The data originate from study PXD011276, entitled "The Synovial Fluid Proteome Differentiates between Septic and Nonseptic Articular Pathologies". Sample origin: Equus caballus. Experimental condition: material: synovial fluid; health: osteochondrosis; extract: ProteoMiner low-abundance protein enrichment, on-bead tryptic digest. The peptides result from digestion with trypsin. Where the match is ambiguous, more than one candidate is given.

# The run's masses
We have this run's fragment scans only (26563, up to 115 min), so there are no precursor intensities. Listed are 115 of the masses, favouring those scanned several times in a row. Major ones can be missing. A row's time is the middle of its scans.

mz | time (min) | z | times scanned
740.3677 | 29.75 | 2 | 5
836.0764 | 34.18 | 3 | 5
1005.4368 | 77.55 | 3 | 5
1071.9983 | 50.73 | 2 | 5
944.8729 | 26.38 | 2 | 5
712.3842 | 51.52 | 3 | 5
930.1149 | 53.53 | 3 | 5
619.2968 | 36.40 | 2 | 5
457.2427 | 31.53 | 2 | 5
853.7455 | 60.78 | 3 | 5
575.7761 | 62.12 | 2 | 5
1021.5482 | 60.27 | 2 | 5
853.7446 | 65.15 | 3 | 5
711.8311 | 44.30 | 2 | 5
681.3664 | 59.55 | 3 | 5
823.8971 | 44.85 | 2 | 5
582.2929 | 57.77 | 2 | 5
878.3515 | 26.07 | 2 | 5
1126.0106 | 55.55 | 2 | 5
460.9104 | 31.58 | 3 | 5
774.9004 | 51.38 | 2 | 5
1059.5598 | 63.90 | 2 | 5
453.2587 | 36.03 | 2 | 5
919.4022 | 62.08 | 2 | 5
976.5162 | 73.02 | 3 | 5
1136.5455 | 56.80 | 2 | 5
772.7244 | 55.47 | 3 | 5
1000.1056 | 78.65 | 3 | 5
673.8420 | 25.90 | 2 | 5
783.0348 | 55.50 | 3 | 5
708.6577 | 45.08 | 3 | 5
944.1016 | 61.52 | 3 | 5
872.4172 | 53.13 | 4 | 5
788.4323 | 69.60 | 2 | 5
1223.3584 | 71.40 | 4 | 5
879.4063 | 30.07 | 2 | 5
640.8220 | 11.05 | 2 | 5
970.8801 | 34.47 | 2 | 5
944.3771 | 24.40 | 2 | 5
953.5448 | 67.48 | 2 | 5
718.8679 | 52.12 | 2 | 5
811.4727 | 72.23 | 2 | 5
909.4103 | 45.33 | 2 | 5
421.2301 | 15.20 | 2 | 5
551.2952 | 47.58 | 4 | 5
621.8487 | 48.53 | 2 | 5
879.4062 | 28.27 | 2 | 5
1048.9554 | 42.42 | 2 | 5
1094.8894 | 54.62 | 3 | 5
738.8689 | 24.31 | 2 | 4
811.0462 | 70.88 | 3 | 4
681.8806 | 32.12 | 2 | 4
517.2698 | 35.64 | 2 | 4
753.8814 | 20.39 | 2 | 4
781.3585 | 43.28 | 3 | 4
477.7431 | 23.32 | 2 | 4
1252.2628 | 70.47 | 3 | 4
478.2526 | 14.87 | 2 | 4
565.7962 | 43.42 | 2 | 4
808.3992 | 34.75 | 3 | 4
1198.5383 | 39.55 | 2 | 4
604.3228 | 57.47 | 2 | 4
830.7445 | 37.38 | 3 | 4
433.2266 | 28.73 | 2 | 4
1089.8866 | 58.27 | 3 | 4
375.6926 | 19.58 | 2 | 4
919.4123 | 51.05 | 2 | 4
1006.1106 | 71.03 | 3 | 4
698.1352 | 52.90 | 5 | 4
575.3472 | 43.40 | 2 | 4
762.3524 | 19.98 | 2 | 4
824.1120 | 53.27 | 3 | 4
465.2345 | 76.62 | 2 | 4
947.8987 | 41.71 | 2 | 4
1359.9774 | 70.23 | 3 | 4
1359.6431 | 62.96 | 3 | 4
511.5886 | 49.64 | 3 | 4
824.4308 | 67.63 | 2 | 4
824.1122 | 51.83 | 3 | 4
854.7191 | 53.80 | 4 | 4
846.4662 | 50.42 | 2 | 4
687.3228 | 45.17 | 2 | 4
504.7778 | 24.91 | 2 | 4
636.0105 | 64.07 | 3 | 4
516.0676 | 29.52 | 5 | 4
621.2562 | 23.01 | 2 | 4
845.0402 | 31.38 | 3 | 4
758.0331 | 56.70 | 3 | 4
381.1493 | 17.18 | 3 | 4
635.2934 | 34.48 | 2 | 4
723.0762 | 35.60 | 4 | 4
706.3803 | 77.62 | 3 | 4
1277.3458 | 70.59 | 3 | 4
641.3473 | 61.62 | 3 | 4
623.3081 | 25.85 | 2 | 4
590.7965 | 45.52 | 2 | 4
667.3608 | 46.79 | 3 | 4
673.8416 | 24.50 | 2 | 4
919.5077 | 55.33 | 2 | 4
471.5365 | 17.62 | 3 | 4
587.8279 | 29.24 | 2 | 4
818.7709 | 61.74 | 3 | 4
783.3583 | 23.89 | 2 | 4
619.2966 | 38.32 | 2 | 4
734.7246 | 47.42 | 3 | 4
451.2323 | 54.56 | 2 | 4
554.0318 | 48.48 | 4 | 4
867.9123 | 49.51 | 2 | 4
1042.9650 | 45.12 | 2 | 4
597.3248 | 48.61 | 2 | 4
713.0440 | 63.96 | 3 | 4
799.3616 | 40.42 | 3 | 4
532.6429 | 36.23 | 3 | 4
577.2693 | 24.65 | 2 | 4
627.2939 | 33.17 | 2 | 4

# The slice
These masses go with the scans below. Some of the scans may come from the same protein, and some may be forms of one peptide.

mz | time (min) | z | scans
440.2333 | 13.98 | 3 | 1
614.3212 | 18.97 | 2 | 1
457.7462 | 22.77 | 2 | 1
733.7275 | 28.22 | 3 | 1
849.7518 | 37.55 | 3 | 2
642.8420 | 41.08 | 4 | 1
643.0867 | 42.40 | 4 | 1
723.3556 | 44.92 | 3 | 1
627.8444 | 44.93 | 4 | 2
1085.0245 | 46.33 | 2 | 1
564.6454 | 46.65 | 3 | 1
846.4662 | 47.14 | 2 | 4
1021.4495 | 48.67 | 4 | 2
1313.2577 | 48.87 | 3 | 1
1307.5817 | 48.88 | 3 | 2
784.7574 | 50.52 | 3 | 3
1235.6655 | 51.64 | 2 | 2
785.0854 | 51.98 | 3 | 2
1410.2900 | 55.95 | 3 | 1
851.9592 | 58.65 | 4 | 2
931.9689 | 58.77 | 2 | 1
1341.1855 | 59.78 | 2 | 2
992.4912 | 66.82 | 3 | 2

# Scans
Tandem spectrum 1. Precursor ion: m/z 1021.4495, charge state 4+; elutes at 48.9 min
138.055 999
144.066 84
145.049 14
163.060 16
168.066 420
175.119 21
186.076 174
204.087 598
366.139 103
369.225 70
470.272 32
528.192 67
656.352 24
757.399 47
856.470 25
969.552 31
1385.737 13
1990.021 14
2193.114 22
Proposed sequence: FINETESTVIVTWTPPR, glycosylated (about 2093 Da of glycan, composition uncertain)
ID confidence: highly likely, 90%
Identified fragments: {"138.06": "ox HexNAc fragment", "144.07": "ox HexNAc fragment", "168.07": "ox HexNAc-2H2O", "175.12": "y1", "186.08": "ox HexNAc-H2O", "204.09": "ox HexNAc", "366.14": "ox HexHexNAc", "369.23": "y3", "470.27": "y4", "528.19": "ox Hex2HexNAc", "656.35": "y5", "757.40": "y6", "856.47": "y7", "969.55": "y8", "1385.74": "y12", "1990.02": "Y0", "2193.11": "Y1"}

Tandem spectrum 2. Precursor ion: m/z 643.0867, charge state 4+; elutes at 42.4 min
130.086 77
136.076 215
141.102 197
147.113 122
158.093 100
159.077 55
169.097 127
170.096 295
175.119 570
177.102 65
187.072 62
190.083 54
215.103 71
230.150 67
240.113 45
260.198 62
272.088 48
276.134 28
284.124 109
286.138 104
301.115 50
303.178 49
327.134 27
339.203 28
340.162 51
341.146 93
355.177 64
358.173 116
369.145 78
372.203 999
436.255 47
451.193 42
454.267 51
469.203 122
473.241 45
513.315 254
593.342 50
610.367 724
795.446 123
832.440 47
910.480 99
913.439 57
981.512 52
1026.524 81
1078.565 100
Proposed sequence: TKTETITGFQVDAVPAN[Deamidated]GQPPIQR
ID confidence: highly likely, 90%
Identified fragments: {"158.09": "y1-NH3", "175.12": "y1", "230.15": "b2", "284.12": "int. PAN[Deamidated]", "286.14": "int. VDA", "301.12": "int. N[Deamidated]GQ", "303.18": "y2", "339.20": "int. PIQ", "341.15": "int. PAN[Deamidated]G", "436.26": "int. QPPI", "469.20": "int. PAN[Deamidated]GQ", "513.32": "y4", "593.34": "y5-NH3", "610.37": "y5", "795.45": "y7", "832.44": "b8", "910.48": "y8", "981.51": "y9", "1078.57": "y10"}

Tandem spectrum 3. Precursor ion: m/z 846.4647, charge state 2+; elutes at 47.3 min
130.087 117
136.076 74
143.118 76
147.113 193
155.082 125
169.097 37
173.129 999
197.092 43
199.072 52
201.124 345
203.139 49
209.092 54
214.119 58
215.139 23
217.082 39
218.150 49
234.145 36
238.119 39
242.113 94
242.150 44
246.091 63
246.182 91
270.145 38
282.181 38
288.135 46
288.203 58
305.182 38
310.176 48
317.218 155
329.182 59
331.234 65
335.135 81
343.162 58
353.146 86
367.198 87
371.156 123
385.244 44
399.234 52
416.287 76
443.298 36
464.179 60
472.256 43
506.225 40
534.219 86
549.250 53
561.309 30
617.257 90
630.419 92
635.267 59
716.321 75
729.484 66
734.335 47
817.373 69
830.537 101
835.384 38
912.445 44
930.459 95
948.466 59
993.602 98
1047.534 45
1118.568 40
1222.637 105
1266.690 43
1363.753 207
Proposed sequence: SLQPGSEYTVTLVAVK
ID confidence: almost certain, 99%
Identified fragments: {"130.09": "y1-NH3", "136.08": "immonium Y", "147.11": "y1", "155.08": "int. PG", "173.13": "a2", "199.07": "int. SE-H2O", "201.12": "b2", "215.14": "int. TL", "217.08": "int. SE", "242.11": "int. PGS", "242.15": "int. LQ", "246.18": "y2", "317.22": "y3", "329.18": "b3", "371.16": "int. PGSE", "385.24": "int. TLVA", "416.29": "y4", "534.22": "int. PGSEY", "630.42": "y6", "635.27": "int. PGSEYT", "729.48": "y7", "830.54": "y8", "993.60": "y9", "1266.69": "y12", "1363.75": "y13"}

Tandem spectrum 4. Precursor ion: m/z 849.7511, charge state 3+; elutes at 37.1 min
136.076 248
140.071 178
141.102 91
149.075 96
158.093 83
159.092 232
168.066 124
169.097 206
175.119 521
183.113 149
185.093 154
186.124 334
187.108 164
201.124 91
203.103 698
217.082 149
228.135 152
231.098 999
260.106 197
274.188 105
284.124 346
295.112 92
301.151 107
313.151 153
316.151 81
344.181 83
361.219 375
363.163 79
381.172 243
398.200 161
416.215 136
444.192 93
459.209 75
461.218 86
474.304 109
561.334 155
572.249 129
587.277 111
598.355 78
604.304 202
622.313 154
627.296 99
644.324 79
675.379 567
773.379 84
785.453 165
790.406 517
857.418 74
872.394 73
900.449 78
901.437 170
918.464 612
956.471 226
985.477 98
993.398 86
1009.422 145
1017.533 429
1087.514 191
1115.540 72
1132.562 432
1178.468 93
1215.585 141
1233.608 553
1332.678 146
Proposed sequence: TEIDK[Carbamidomethyl]PSQMQVTDVQDNSISVR
ID confidence: more likely than not, 70%
Identified fragments: {"158.09": "y1-NH3", "169.10": "int. SV-H2O", "175.12": "y1", "183.11": "int. VT-H2O", "185.09": "int. PS", "187.11": "int. SV", "201.12": "int. VT", "203.10": "a2", "217.08": "int. TD", "228.14": "int. QV", "231.10": "b2", "260.11": "int. QM", "274.19": "y2", "301.15": "int. DK[Carbamidomethyl]", "313.15": "int. PSQ", "316.15": "int. VTD", "344.18": "b3", "361.22": "y3", "444.19": "int. PSQM", "459.21": "b4", "474.30": "y4", "561.33": "y5", "572.25": "int. PSQMQ", "627.30": "b5-NH3", "644.32": "b5", "675.38": "y6", "773.38": "y7-NH3", "790.41": "y7", "900.45": "y8-H2O", "901.44": "y8-NH3", "918.46": "y8", "956.47": "b8", "1017.53": "y9", "1087.51": "b9", "1115.54": "y10-NH3", "1132.56": "y10", "1233.61": "y11", "1332.68": "y12"}

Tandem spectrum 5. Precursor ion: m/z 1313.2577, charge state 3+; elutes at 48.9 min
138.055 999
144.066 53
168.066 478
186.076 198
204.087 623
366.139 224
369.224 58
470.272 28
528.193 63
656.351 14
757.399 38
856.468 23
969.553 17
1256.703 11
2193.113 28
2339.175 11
Proposed sequence: unidentified

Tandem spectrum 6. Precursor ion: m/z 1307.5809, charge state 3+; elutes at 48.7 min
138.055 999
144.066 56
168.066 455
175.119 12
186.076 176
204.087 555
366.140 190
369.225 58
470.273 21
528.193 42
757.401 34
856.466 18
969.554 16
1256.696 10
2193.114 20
Proposed sequence: no peptide assigned

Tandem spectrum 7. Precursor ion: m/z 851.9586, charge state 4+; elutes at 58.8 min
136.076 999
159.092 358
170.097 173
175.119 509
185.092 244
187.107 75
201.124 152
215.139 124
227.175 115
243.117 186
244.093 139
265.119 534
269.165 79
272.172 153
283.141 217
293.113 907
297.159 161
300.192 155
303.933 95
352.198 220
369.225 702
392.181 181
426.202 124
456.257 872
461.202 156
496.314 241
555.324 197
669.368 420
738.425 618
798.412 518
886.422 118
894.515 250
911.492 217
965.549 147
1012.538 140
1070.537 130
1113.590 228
Proposed sequence: YEVSVYALKDTLTSRPAQGIVTTLENVSPPR
ID confidence: highly likely, 90%
Identified fragments: {"136.08": "immonium Y", "175.12": "y1", "185.09": "int. SP", "187.11": "int. VS", "201.12": "int. VT", "215.14": "int. TL", "244.09": "int. EN", "265.12": "a2", "272.17": "y2", "293.11": "b2", "352.20": "y3-NH3", "369.23": "y3", "392.18": "b3", "456.26": "y4", "461.20": "b4-H2O", "555.32": "y5", "669.37": "y6", "798.41": "y7", "911.49": "y8", "1012.54": "y9", "1113.59": "y10"}

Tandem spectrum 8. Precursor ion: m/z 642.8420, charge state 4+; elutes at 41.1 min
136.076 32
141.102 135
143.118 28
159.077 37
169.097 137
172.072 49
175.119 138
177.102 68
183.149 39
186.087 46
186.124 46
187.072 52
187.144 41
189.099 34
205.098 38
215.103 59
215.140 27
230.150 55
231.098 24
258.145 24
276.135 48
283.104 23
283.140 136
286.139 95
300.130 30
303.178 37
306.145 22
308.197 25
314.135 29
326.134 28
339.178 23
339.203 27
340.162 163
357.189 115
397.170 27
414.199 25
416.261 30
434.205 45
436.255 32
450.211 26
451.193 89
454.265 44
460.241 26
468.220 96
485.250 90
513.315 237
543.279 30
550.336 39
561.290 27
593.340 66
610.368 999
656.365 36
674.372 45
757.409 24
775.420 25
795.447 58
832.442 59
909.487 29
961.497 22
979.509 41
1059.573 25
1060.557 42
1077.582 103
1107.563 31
Compared with scan 2, the neutral mass is about 0.98 Da lighter. Shared peaks include that scan's b2, b8, y1, y2, y4, y5 and y7. Moved by the same mass: that scan's y8 to 909.49, y10 to 1077.58.
Proposed sequence: TKTETITGFQVDAVPANGQPPIQR
ID confidence: almost certain, 99%
Identified fragments: {"141.10": "int. PA-CO", "159.08": "int. TG", "169.10": "int. PA", "172.07": "int. NG", "175.12": "y1", "177.10": "int. GF-CO", "186.09": "int. AN", "187.07": "int. DA", "187.14": "int. TI-CO", "205.10": "int. GF", "215.10": "int. VD", "215.14": "int. TI", "230.15": "b2", "231.10": "int. TE", "276.14": "int. FQ", "283.14": "int. PAN", "286.14": "int. VDA", "300.13": "int. NGQ", "303.18": "y2", "306.15": "int. TGF", "308.20": "int. PPI", "339.20": "int. PIQ", "340.16": "int. PANG", "414.20": "int. QVDA", "416.26": "y3", "434.21": "int. TGFQ", "436.26": "int. QPPI", "460.24": "b4", "468.22": "int. PANGQ", "513.32": "y4", "543.28": "b5-H2O", "561.29": "b5", "593.34": "y5-NH3", "610.37": "y5", "656.37": "b6-H2O", "674.37": "b6", "757.41": "b7-H2O", "775.42": "b7", "795.45": "y7", "832.44": "b8", "909.49": "y8", "961.50": "b9-H2O", "979.51": "b9", "1060.56": "y10-NH3", "1077.58": "y10", "1107.56": "b10"}

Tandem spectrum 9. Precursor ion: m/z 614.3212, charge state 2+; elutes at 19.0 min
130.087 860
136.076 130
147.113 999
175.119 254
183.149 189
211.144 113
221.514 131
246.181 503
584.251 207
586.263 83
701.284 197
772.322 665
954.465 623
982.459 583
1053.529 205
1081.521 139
Proposed sequence: DGQERDAPIVK
ID confidence: almost certain, 99%
Identified fragments: {"130.09": "y1-NH3", "147.11": "y1", "183.15": "int. PI-CO", "211.14": "int. PI", "246.18": "y2", "586.26": "b5", "701.28": "b6", "772.32": "b7", "954.47": "a9", "982.46": "b9", "1053.53": "a10", "1081.52": "b10"}

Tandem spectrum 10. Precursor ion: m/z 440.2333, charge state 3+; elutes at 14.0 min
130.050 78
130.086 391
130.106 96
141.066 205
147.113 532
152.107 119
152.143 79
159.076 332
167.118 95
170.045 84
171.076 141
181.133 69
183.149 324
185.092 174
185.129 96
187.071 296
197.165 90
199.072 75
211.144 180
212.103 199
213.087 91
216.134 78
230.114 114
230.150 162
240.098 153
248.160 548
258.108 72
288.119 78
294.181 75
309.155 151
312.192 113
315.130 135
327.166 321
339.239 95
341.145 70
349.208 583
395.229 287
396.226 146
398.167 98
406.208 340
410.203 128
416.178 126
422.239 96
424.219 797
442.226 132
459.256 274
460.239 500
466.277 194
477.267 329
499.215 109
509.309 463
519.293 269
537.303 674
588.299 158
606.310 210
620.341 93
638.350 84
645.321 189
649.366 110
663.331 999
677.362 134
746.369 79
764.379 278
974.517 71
Proposed sequence: ESKPLTGEQTTK
ID confidence: almost certain, 99%
Identified fragments: {"130.09": "y1-NH3", "141.07": "int. TG-H2O", "147.11": "y1", "159.08": "int. TG", "183.15": "int. PL-CO", "187.07": "int. GE", "199.07": "b2-H2O", "211.14": "int. PL", "212.10": "int. QT-H2O", "216.13": "int. SK", "230.11": "int. QT", "230.15": "y2-H2O", "240.10": "int. EQ-H2O", "248.16": "y2", "258.11": "int. EQ", "288.12": "int. TGE", "294.18": "int. PLT-H2O", "312.19": "int. PLT", "315.13": "int. GEQ", "327.17": "b3-H2O", "339.24": "int. KPL", "349.21": "y3", "416.18": "int. TGEQ", "424.22": "b4-H2O", "442.23": "b4", "459.26": "y4-H2O", "460.24": "y4-NH3", "477.27": "y4", "537.30": "b5-H2O", "588.30": "y5-H2O", "606.31": "y5", "638.35": "b6-H2O", "645.32": "y6-H2O", "663.33": "y6", "746.37": "y7-H2O", "764.38": "y7", "974.52": "y9"}

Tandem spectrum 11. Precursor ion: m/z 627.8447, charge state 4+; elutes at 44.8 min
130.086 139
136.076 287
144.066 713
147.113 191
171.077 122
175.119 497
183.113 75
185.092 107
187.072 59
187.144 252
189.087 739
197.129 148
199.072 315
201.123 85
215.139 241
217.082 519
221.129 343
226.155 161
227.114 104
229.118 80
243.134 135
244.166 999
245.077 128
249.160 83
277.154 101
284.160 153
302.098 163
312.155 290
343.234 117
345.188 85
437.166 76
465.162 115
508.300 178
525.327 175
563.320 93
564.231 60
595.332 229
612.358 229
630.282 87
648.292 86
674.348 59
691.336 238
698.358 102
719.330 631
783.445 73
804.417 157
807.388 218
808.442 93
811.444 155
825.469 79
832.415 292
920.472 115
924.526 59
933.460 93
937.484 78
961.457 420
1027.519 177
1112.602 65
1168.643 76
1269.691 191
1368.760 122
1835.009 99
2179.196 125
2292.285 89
Proposed sequence: DTLTSRPAQGIVTTLENVSPPRR
ID confidence: almost certain, 99%
Identified fragments: {"175.12": "y1", "189.09": "a2", "199.07": "b2-H2O", "217.08": "b2", "284.16": "int. VSP", "312.16": "b3-H2O", "345.19": "int. TSR", "508.30": "y4-NH3", "525.33": "y4", "595.33": "y5-NH3", "612.36": "y5", "674.35": "b6", "808.44": "y7-NH3", "825.47": "y7", "937.48": "y8-NH3", "1027.52": "b10", "1168.64": "y10", "1269.69": "y11", "1368.76": "y12", "1835.01": "y17", "2179.20": "y20", "2292.29": "y21"}
Further peaks fit a co-eluting peptide: RPC[Carbamidomethyl]FSALELDEGYVPK [z=3] - y1 147.11, y2 244.17, y3 343.23, y5 563.32, b5 648.29, b6 719.33, y7 807.39, b7 832.42, y8 920.47, b8 961.46

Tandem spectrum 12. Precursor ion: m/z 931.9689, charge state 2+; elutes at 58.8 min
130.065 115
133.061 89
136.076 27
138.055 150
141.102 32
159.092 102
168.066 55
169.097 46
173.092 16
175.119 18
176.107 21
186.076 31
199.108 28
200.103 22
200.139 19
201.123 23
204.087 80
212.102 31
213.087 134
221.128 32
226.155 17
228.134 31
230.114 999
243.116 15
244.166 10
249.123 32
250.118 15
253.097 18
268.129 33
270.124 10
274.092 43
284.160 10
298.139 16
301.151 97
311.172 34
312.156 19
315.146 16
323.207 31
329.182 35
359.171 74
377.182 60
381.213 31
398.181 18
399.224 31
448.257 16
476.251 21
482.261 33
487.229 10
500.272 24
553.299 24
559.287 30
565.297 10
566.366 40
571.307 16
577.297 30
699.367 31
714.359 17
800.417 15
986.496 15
Proposed sequence: FTQVTPTSLTAQWTAPN
ID confidence: highly likely, 90%
Identified fragments: {"133.06": "y1", "141.10": "int. AP-CO", "159.09": "immonium W", "169.10": "int. AP", "173.09": "int. TA", "199.11": "int. TP", "200.10": "int. AQ", "200.14": "int. QV-CO", "201.12": "int. VT", "212.10": "y2-H2O", "213.09": "y2-NH3", "221.13": "a2", "228.13": "int. QV", "230.11": "y2", "249.12": "b2", "301.15": "y3", "311.17": "int. TQV-H2O", "315.15": "int. QW", "329.18": "int. TQV", "359.17": "b3-H2O", "377.18": "b3", "399.22": "int. VTPT", "448.26": "a4", "476.25": "b4", "487.23": "int. TAQW", "500.27": "int. PTSLT", "559.29": "b5-H2O", "571.31": "int. PTSLTA", "577.30": "b5"}

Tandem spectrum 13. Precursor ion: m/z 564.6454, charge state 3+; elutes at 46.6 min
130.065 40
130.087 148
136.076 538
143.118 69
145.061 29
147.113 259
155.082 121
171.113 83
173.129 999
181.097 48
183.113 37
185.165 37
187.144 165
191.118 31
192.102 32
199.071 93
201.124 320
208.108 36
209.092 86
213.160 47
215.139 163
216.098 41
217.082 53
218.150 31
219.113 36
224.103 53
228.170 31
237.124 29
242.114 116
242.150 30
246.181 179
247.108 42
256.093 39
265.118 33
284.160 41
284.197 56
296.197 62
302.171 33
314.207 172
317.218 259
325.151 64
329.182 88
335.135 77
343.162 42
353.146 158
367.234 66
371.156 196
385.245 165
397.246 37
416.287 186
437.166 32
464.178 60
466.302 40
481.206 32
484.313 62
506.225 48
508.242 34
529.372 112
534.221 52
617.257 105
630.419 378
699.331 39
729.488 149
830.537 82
Same neutral mass as scan 3, at another charge. The peaks in common include that scan's b3, y1, y2, y3, y4, y6, y7 and y8.
Proposed sequence: SLQPGSEYTVTLVAVK
ID confidence: almost certain, 99%
Identified fragments: {"130.09": "y1-NH3", "136.08": "immonium Y", "143.12": "int. VA-CO", "145.06": "int. GS", "147.11": "y1", "155.08": "int. PG", "171.11": "int. VA", "173.13": "a2", "183.11": "b2-H2O", "185.17": "int. LV-CO", "187.14": "int. TL-CO", "199.07": "int. SE-H2O", "201.12": "b2", "213.16": "int. LV", "215.14": "int. TL", "217.08": "int. SE", "224.10": "int. PGS-H2O", "228.17": "y2-H2O", "237.12": "int. YT-CO", "242.11": "int. PGS", "242.15": "int. LQ", "246.18": "y2", "247.11": "int. YT-H2O", "265.12": "int. YT", "284.16": "int. TVT-H2O", "284.20": "int. LVA", "296.20": "int. VTL-H2O", "302.17": "int. TVT", "314.21": "int. VTL", "317.22": "y3", "329.18": "b3", "371.16": "int. PGSE", "385.25": "int. TLVA", "416.29": "y4", "437.17": "int. GSEY", "529.37": "y5", "534.22": "int. PGSEY", "630.42": "y6", "699.33": "b7", "729.49": "y7", "830.54": "y8"}

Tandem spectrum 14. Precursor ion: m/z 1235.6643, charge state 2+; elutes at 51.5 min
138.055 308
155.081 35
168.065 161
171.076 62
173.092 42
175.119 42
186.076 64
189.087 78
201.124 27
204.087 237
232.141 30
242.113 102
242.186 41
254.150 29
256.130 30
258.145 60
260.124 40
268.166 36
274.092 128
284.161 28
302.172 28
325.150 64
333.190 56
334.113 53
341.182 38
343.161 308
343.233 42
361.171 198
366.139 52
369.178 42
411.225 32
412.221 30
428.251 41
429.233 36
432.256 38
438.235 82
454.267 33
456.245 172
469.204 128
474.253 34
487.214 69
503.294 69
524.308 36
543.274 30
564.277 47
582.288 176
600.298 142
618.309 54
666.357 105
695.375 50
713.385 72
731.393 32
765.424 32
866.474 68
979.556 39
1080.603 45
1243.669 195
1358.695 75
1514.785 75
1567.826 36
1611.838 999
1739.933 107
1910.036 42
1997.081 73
Proposed sequence: STATISGLKPGVDYTITVYAVTGR
ID confidence: almost certain, 99%
Identified fragments: {"155.08": "int. PG", "171.08": "b2-H2O", "173.09": "int. TA", "175.12": "y1", "189.09": "b2", "201.12": "int. IS", "232.14": "y2", "242.11": "b3-H2O", "242.19": "int. LK", "254.15": "int. PGV", "258.15": "int. ISG", "260.12": "b3", "284.16": "int. TIS-H2O", "302.17": "int. TIS", "333.19": "y3", "343.16": "b4-H2O", "361.17": "b4", "369.18": "int. PGVD", "432.26": "y4", "456.25": "b5-H2O", "474.25": "b5", "503.29": "y5", "543.27": "b6-H2O", "600.30": "b7-H2O", "618.31": "b7", "666.36": "y6", "713.39": "b8-H2O", "731.39": "b8", "765.42": "y7", "866.47": "y8", "979.56": "y9", "1080.60": "y10", "1243.67": "y11", "1358.70": "y12", "1514.79": "y14", "1611.84": "y15", "1739.93": "y16", "1910.04": "y18", "1997.08": "y19"}

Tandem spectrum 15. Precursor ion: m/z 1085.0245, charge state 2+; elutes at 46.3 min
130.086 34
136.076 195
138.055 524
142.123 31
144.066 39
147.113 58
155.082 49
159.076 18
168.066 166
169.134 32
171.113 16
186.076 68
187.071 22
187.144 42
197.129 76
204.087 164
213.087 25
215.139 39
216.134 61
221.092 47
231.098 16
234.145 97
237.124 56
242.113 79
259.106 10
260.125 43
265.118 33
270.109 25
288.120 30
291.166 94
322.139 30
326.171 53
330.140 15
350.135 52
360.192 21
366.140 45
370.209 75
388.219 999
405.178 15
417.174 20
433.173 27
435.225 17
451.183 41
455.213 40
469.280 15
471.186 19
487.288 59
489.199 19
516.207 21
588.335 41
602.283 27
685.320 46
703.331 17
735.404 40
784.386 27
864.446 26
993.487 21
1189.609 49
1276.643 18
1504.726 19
Proposed sequence: ITYGETGGNSPVQ[Deamidated]EFTVPGSK
ID confidence: almost certain, 99%
Identified fragments: {"130.09": "y1-NH3", "136.08": "immonium Y", "147.11": "y1", "155.08": "int. PG", "159.08": "int. TG", "187.07": "int. GE", "187.14": "a2", "197.13": "b2-H2O", "213.09": "int. ET-H2O", "215.14": "b2", "216.13": "y2-H2O", "221.09": "int. YG", "231.10": "int. ET", "234.15": "y2", "237.12": "int. TY-CO", "242.11": "int. PGS", "259.11": "int. GNS", "265.12": "int. TY", "270.11": "int. GET-H2O", "288.12": "int. GET", "291.17": "y3", "322.14": "int. TYG", "326.17": "int. PVQ[Deamidated]", "330.14": "int. TGGN", "350.14": "int. YGE", "360.19": "b3-H2O", "370.21": "y4-H2O", "388.22": "y4", "435.23": "b4", "451.18": "int. TYGE", "455.21": "int. PVQ[Deamidated]E", "469.28": "y5-H2O", "487.29": "y5", "588.34": "y6", "602.28": "int. PVQ[Deamidated]EF", "703.33": "int. PVQ[Deamidated]EFT", "735.40": "y7", "864.45": "y8", "993.49": "y9", "1189.61": "y11", "1276.64": "y12", "1504.73": "y15"}

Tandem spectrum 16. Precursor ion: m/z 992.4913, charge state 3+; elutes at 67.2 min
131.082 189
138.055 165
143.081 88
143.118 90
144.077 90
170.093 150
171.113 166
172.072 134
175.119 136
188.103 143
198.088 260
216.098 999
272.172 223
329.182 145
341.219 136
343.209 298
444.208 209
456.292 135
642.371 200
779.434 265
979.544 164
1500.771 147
Proposed sequence: [Carbamidomethyl]-TGLDSPTGIDFSDITANSFTVHWIAPR
ID confidence: about even, 40%
Identified fragments: {"131.08": "a1", "143.12": "int. GL-CO", "171.11": "int. GL", "175.12": "y1", "188.10": "a2", "198.09": "b2-H2O", "216.10": "b2", "272.17": "y2", "329.18": "b3", "343.21": "y3", "444.21": "b4", "456.29": "y4", "642.37": "y5", "779.43": "y6", "979.54": "y8"}

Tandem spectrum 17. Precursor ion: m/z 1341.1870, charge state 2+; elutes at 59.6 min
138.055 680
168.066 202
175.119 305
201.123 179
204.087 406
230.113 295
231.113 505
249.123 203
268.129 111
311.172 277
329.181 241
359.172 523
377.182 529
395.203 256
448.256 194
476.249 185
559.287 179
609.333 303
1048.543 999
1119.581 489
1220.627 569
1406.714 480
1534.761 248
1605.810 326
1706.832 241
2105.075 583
Compared with scan 12, this peptide measures about 818.44 Da heavier. The peaks in common include scan 12's b2, b3 and b4. Shifted by that mass: scan 12's y2 to 1048.54 (y9 here), y3 to 1119.58 (y10 here).
Proposed sequence: FTQVTPTSLTAQWTAPN[Deamidated]VQLTGYR
ID confidence: about even, 55%
Other contenders: FTQVTPTSLTAQWTAPNVQ[Deamidated]LTGYR [about even, 40%]
These differ only in where the modification sits.
Identified fragments (best match): {"175.12": "y1", "201.12": "int. VT", "230.11": "int. TQ", "231.11": "b2-H2O", "249.12": "b2", "311.17": "int. TQV-H2O", "329.18": "int. TQV", "359.17": "b3-H2O", "377.18": "b3", "395.20": "y3", "448.26": "a4", "476.25": "b4", "559.29": "b5-H2O", "609.33": "y5", "1048.54": "y9", "1119.58": "y10", "1220.63": "y11", "1406.71": "y12", "1534.76": "y13", "1605.81": "y14", "1706.83": "y15", "2105.08": "y19"}

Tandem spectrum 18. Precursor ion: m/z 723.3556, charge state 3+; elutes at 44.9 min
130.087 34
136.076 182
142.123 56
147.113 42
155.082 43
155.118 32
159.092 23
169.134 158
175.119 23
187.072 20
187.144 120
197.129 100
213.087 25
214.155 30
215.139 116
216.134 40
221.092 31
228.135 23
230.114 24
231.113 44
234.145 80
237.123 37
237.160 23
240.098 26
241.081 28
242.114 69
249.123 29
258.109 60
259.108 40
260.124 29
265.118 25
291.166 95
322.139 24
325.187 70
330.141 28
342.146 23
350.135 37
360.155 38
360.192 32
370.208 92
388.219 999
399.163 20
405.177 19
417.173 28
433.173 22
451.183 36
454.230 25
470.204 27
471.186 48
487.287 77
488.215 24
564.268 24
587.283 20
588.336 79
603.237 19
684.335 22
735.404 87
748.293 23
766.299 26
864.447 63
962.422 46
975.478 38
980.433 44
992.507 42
Relative to scan 15, this peptide measures about 0.99 Da lighter. The peaks in common include that scan's y1, y2, y3, y4, y5, y6, y7 and y8. Shifted by that mass: that scan's y9 to 992.51.
Proposed sequence: ITYGETGGNSPVQEFTVPGSK
ID confidence: almost certain, 99%
Identified fragments: {"130.09": "y1-NH3", "136.08": "immonium Y", "147.11": "y1", "155.08": "int. PG", "187.07": "int. GE", "187.14": "a2", "197.13": "b2-H2O", "215.14": "b2", "216.13": "y2-H2O", "221.09": "int. YG", "228.14": "int. VQ", "230.11": "int. QE-CO", "231.11": "int. FT-H2O", "234.15": "y2", "237.12": "int. TY-CO", "240.10": "int. QE-H2O", "242.11": "int. PGS", "249.12": "int. FT", "258.11": "int. QE", "265.12": "int. TY", "291.17": "y3", "322.14": "int. TYG", "325.19": "int. PVQ", "330.14": "int. TGGN", "350.14": "int. YGE", "360.19": "b3-H2O", "370.21": "y4-H2O", "388.22": "y4", "405.18": "int. QEF", "451.18": "int. TYGE", "454.23": "int. PVQE", "487.29": "y5", "564.27": "b5", "588.34": "y6", "735.40": "y7", "864.45": "y8", "962.42": "b10-H2O", "975.48": "y9-NH3", "980.43": "b10", "992.51": "y9"}

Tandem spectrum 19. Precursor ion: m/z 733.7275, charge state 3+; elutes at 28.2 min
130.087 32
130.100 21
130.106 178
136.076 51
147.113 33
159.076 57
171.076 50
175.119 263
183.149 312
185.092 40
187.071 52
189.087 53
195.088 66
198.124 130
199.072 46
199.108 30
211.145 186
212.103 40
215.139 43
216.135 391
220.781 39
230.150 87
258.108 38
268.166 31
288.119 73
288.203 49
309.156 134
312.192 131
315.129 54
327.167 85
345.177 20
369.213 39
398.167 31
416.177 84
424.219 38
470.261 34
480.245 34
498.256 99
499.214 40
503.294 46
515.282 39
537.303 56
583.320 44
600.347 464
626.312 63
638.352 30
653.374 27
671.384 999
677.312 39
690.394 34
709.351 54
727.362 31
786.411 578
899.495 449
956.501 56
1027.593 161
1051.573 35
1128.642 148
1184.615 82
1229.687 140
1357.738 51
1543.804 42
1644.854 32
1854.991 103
Compared with scan 10, the neutral mass is about 880.48 Da heavier. Shifted by that mass: that scan's y1 to 1027.59 (y9 here), y2 to 1128.64 (y10 here), y3 to 1229.69 (y11 here), y4 to 1357.74 (y12 here), y6 to 1543.80 (y14 here).
Proposed sequence: ESKPLTGEQTTKLDAPTNLR
ID confidence: almost certain, 99%
Identified fragments: {"159.08": "int. TG", "175.12": "y1", "183.15": "int. PL-CO", "187.07": "int. GE", "189.09": "a2", "198.12": "int. SK-H2O", "199.07": "b2-H2O", "199.11": "int. PT", "211.15": "int. PL", "215.14": "int. LT", "216.14": "int. SK", "230.15": "int. TK", "258.11": "int. EQ", "288.12": "int. TGE", "288.20": "y2", "312.19": "int. PLT", "315.13": "int. GEQ", "327.17": "b3-H2O", "345.18": "b3", "369.21": "int. PLTG", "416.18": "int. TGEQ", "424.22": "b4-H2O", "498.26": "int. PLTGE", "503.29": "y4", "537.30": "b5-H2O", "583.32": "y5-NH3", "600.35": "y5", "626.31": "int. PLTGEQ", "638.35": "b6-H2O", "653.37": "y6-H2O", "671.38": "y6", "786.41": "y7", "899.50": "y8", "1027.59": "y9", "1128.64": "y10", "1229.69": "y11", "1357.74": "y12", "1543.80": "y14", "1644.85": "y15", "1854.99": "y17"}

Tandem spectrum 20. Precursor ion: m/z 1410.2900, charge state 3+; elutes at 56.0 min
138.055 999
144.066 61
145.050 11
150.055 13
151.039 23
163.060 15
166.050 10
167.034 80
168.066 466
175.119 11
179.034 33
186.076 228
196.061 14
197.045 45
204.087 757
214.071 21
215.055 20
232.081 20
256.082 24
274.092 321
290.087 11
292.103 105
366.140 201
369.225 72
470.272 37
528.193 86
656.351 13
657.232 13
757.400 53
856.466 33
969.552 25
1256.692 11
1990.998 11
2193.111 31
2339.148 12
Proposed sequence: FINETESTVIVTWTPPR, glycosylated (about 2239 Da of glycan, composition uncertain)
ID confidence: highly likely, 90%
Identified fragments: {"138.06": "ox HexNAc fragment", "144.07": "ox HexNAc fragment", "168.07": "ox HexNAc-2H2O", "175.12": "y1", "186.08": "ox HexNAc-H2O", "204.09": "ox HexNAc", "366.14": "ox HexHexNAc", "369.23": "y3", "470.27": "y4", "528.19": "ox Hex2HexNAc", "656.35": "y5", "757.40": "y6", "856.47": "y7", "969.55": "y8", "1256.69": "y11", "2193.11": "Y1", "2339.15": "Y1+Fuc"}

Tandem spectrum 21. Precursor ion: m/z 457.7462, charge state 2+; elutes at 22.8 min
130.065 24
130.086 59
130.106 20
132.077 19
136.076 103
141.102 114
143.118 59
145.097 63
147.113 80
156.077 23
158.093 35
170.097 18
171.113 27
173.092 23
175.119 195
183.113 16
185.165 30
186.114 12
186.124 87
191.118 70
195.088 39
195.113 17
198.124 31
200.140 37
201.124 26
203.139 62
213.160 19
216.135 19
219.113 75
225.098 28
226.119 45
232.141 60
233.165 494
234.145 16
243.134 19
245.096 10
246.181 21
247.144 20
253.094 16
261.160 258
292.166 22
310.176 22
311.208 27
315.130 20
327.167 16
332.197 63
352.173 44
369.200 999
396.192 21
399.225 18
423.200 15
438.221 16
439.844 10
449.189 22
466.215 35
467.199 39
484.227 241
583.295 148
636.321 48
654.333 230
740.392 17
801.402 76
Proposed sequence: IFAVN[Deamidated]HGR
ID confidence: almost certain, 99%
Identified fragments: {"143.12": "int. AV-CO", "158.09": "y1-NH3", "171.11": "int. AV", "175.12": "y1", "191.12": "int. FA-CO", "195.09": "int. HG", "219.11": "int. FA", "225.10": "int. N[Deamidated]H-CO", "232.14": "y2", "233.17": "a2", "253.09": "int. N[Deamidated]H", "261.16": "b2", "332.20": "b3", "352.17": "y3-NH3", "369.20": "y3", "423.20": "int. AVN[Deamidated]H", "466.22": "y4-H2O", "467.20": "y4-NH3", "484.23": "y4", "583.30": "y5", "654.33": "y6", "801.40": "y7"}

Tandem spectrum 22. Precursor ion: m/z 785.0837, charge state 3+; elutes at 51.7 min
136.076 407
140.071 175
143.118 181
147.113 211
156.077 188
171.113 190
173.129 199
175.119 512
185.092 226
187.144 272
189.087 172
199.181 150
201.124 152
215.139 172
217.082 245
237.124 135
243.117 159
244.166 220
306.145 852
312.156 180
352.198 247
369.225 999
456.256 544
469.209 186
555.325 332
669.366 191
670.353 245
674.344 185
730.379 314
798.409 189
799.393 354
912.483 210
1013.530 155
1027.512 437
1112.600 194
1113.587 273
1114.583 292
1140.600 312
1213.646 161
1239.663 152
Relative to scan 11, the neutral mass is about 155.12 Da lighter. Shared peaks include scan 11's b2, b6, b10 and y1. Moved by the same mass: that scan's y7 to 670.35 (y6 here), y10 to 1013.53 (y9 here), y11 to 1114.58 (y10 here), y12 to 1213.65 (y11 here).
Proposed sequence: DTLTSRPAQGIVTTLEN[Deamidated]VSPPR
ID confidence: highly likely, 95%
Identified fragments: {"143.12": "int. GI-CO", "171.11": "int. GI", "173.13": "int. VT-CO", "175.12": "y1", "185.09": "int. SP", "187.14": "int. TL-CO", "189.09": "a2", "201.12": "int. VT", "215.14": "int. TL", "217.08": "b2", "312.16": "b3-H2O", "352.20": "y3-NH3", "369.23": "y3", "456.26": "y4", "555.33": "y5", "670.35": "y6", "674.34": "b6", "799.39": "y7", "912.48": "y8", "1013.53": "y9", "1027.51": "b10", "1112.60": "a11", "1114.58": "y10", "1140.60": "b11", "1213.65": "y11", "1239.66": "b12"}

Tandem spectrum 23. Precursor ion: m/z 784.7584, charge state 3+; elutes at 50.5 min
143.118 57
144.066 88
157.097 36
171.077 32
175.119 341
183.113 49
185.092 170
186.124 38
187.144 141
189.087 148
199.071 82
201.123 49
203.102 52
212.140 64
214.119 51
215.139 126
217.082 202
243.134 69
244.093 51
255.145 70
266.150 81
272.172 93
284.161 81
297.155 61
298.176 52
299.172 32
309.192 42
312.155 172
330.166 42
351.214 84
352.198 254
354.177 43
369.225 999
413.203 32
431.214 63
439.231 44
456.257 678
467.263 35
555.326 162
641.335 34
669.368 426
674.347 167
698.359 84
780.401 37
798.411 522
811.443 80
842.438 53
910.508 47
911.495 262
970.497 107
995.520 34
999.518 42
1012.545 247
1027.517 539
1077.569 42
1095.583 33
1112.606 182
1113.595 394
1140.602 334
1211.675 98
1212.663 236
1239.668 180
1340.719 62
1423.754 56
Against scan 22, this peptide measures about 0.98 Da lighter. Shared peaks include that scan's b6, b10, b11, b12, y1, y3, y4 and y5. Shifted by that mass: scan 22's y6 to 669.37, y7 to 798.41, y8 to 911.50, y9 to 1012.55, y10 to 1113.60.
Proposed sequence: DTLTSRPAQGIVTTLENVSPPR
ID confidence: almost certain, 99%
Identified fragments: {"157.10": "int. SP-CO", "175.12": "y1", "183.11": "int. VT-H2O", "185.09": "int. SP", "186.12": "int. NV-CO", "187.14": "int. TL-CO", "189.09": "a2", "199.07": "b2-H2O", "201.12": "int. VT", "203.10": "int. TT", "214.12": "int. NV", "215.14": "int. TL", "217.08": "b2", "243.13": "int. LE", "244.09": "int. EN", "255.15": "y2-NH3", "266.15": "int. VSP-H2O", "272.17": "y2", "284.16": "int. VSP", "297.16": "int. PAQ", "299.17": "int. QGI", "312.16": "b3-H2O", "330.17": "b3", "351.21": "y3-H2O", "352.20": "y3-NH3", "354.18": "int. PAQG", "369.23": "y3", "413.20": "b4-H2O", "431.21": "b4", "439.23": "y4-NH3", "456.26": "y4", "467.26": "int. PAQGI", "555.33": "y5", "669.37": "y6", "674.35": "b6", "780.40": "y7-H2O", "798.41": "y7", "842.44": "b8", "911.50": "y8", "970.50": "b9", "995.52": "y9-NH3", "999.52": "a10", "1012.55": "y9", "1027.52": "b10", "1095.58": "y10-H2O", "1112.61": "a11", "1113.60": "y10", "1140.60": "b11", "1211.68": "a12", "1212.66": "y11", "1239.67": "b12", "1340.72": "b13", "1423.75": "b14-H2O"}

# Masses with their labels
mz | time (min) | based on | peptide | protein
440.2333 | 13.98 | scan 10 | ESKPLTGEQTTK | FN1
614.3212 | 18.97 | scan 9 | DGQERDAPIVK | FN1
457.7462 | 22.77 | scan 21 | IFAVN[Deamidated]HGR | FN1
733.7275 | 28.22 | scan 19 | ESKPLTGEQTTKLDAPTNLR | FN1
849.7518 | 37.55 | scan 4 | TEIDK[Carbamidomethyl]PSQMQVTDVQDNSISVR (uncertain) | FN1, if the peptide is right
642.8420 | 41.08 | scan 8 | TKTETITGFQVDAVPANGQPPIQR | FN1
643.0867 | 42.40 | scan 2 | TKTETITGFQVDAVPAN[Deamidated]GQPPIQR | FN1
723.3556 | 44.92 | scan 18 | ITYGETGGNSPVQEFTVPGSK | FN1
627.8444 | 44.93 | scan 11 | DTLTSRPAQGIVTTLENVSPPRR | FN1
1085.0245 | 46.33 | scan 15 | ITYGETGGNSPVQ[Deamidated]EFTVPGSK | FN1
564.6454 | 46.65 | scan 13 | SLQPGSEYTVTLVAVK | FN1
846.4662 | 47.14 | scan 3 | SLQPGSEYTVTLVAVK | FN1
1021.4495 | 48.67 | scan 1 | FINETESTVIVTWTPPR plus an N-glycan near 2093 Da; its composition is open | FN1
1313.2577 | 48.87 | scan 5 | unknown | -
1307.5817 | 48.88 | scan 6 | unknown | -
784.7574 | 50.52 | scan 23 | DTLTSRPAQGIVTTLENVSPPR | FN1
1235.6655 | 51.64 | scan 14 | STATISGLKPGVDYTITVYAVTGR | FN1
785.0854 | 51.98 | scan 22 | DTLTSRPAQGIVTTLEN[Deamidated]VSPPR | FN1
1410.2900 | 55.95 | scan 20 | FINETESTVIVTWTPPR, glycosylated (about 2239 Da of glycan, composition uncertain) | FN1
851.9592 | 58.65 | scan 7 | YEVSVYALKDTLTSRPAQGIVTTLENVSPPR | FN1
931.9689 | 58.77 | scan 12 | FTQVTPTSLTAQWTAPN | FN1
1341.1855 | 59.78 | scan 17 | FTQVTPTSLTAQWTAPN[Deamidated]VQLTGYR (site uncertain) | FN1
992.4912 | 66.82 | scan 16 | [Carbamidomethyl]-TGLDSPTGIDFSDITANSFTVHWIAPR (only a guess) | FN1, if the peptide is right

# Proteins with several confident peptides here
- Scans 1, 2, 3, 7, 8, 9, 10, 11, 12, 13, 14, 15, 17, 18, 19, 20, 21, 22 and 23: 14 peptides of Fibronectin (FN1, Q28377). These scans cover residues 977-1021, 1055-1070, 1158-1168, 1571-1615, 1821-1844, 1879-1910 and 1927-1950 of its 2477 residues. Scans 4 and 16 may belong here too.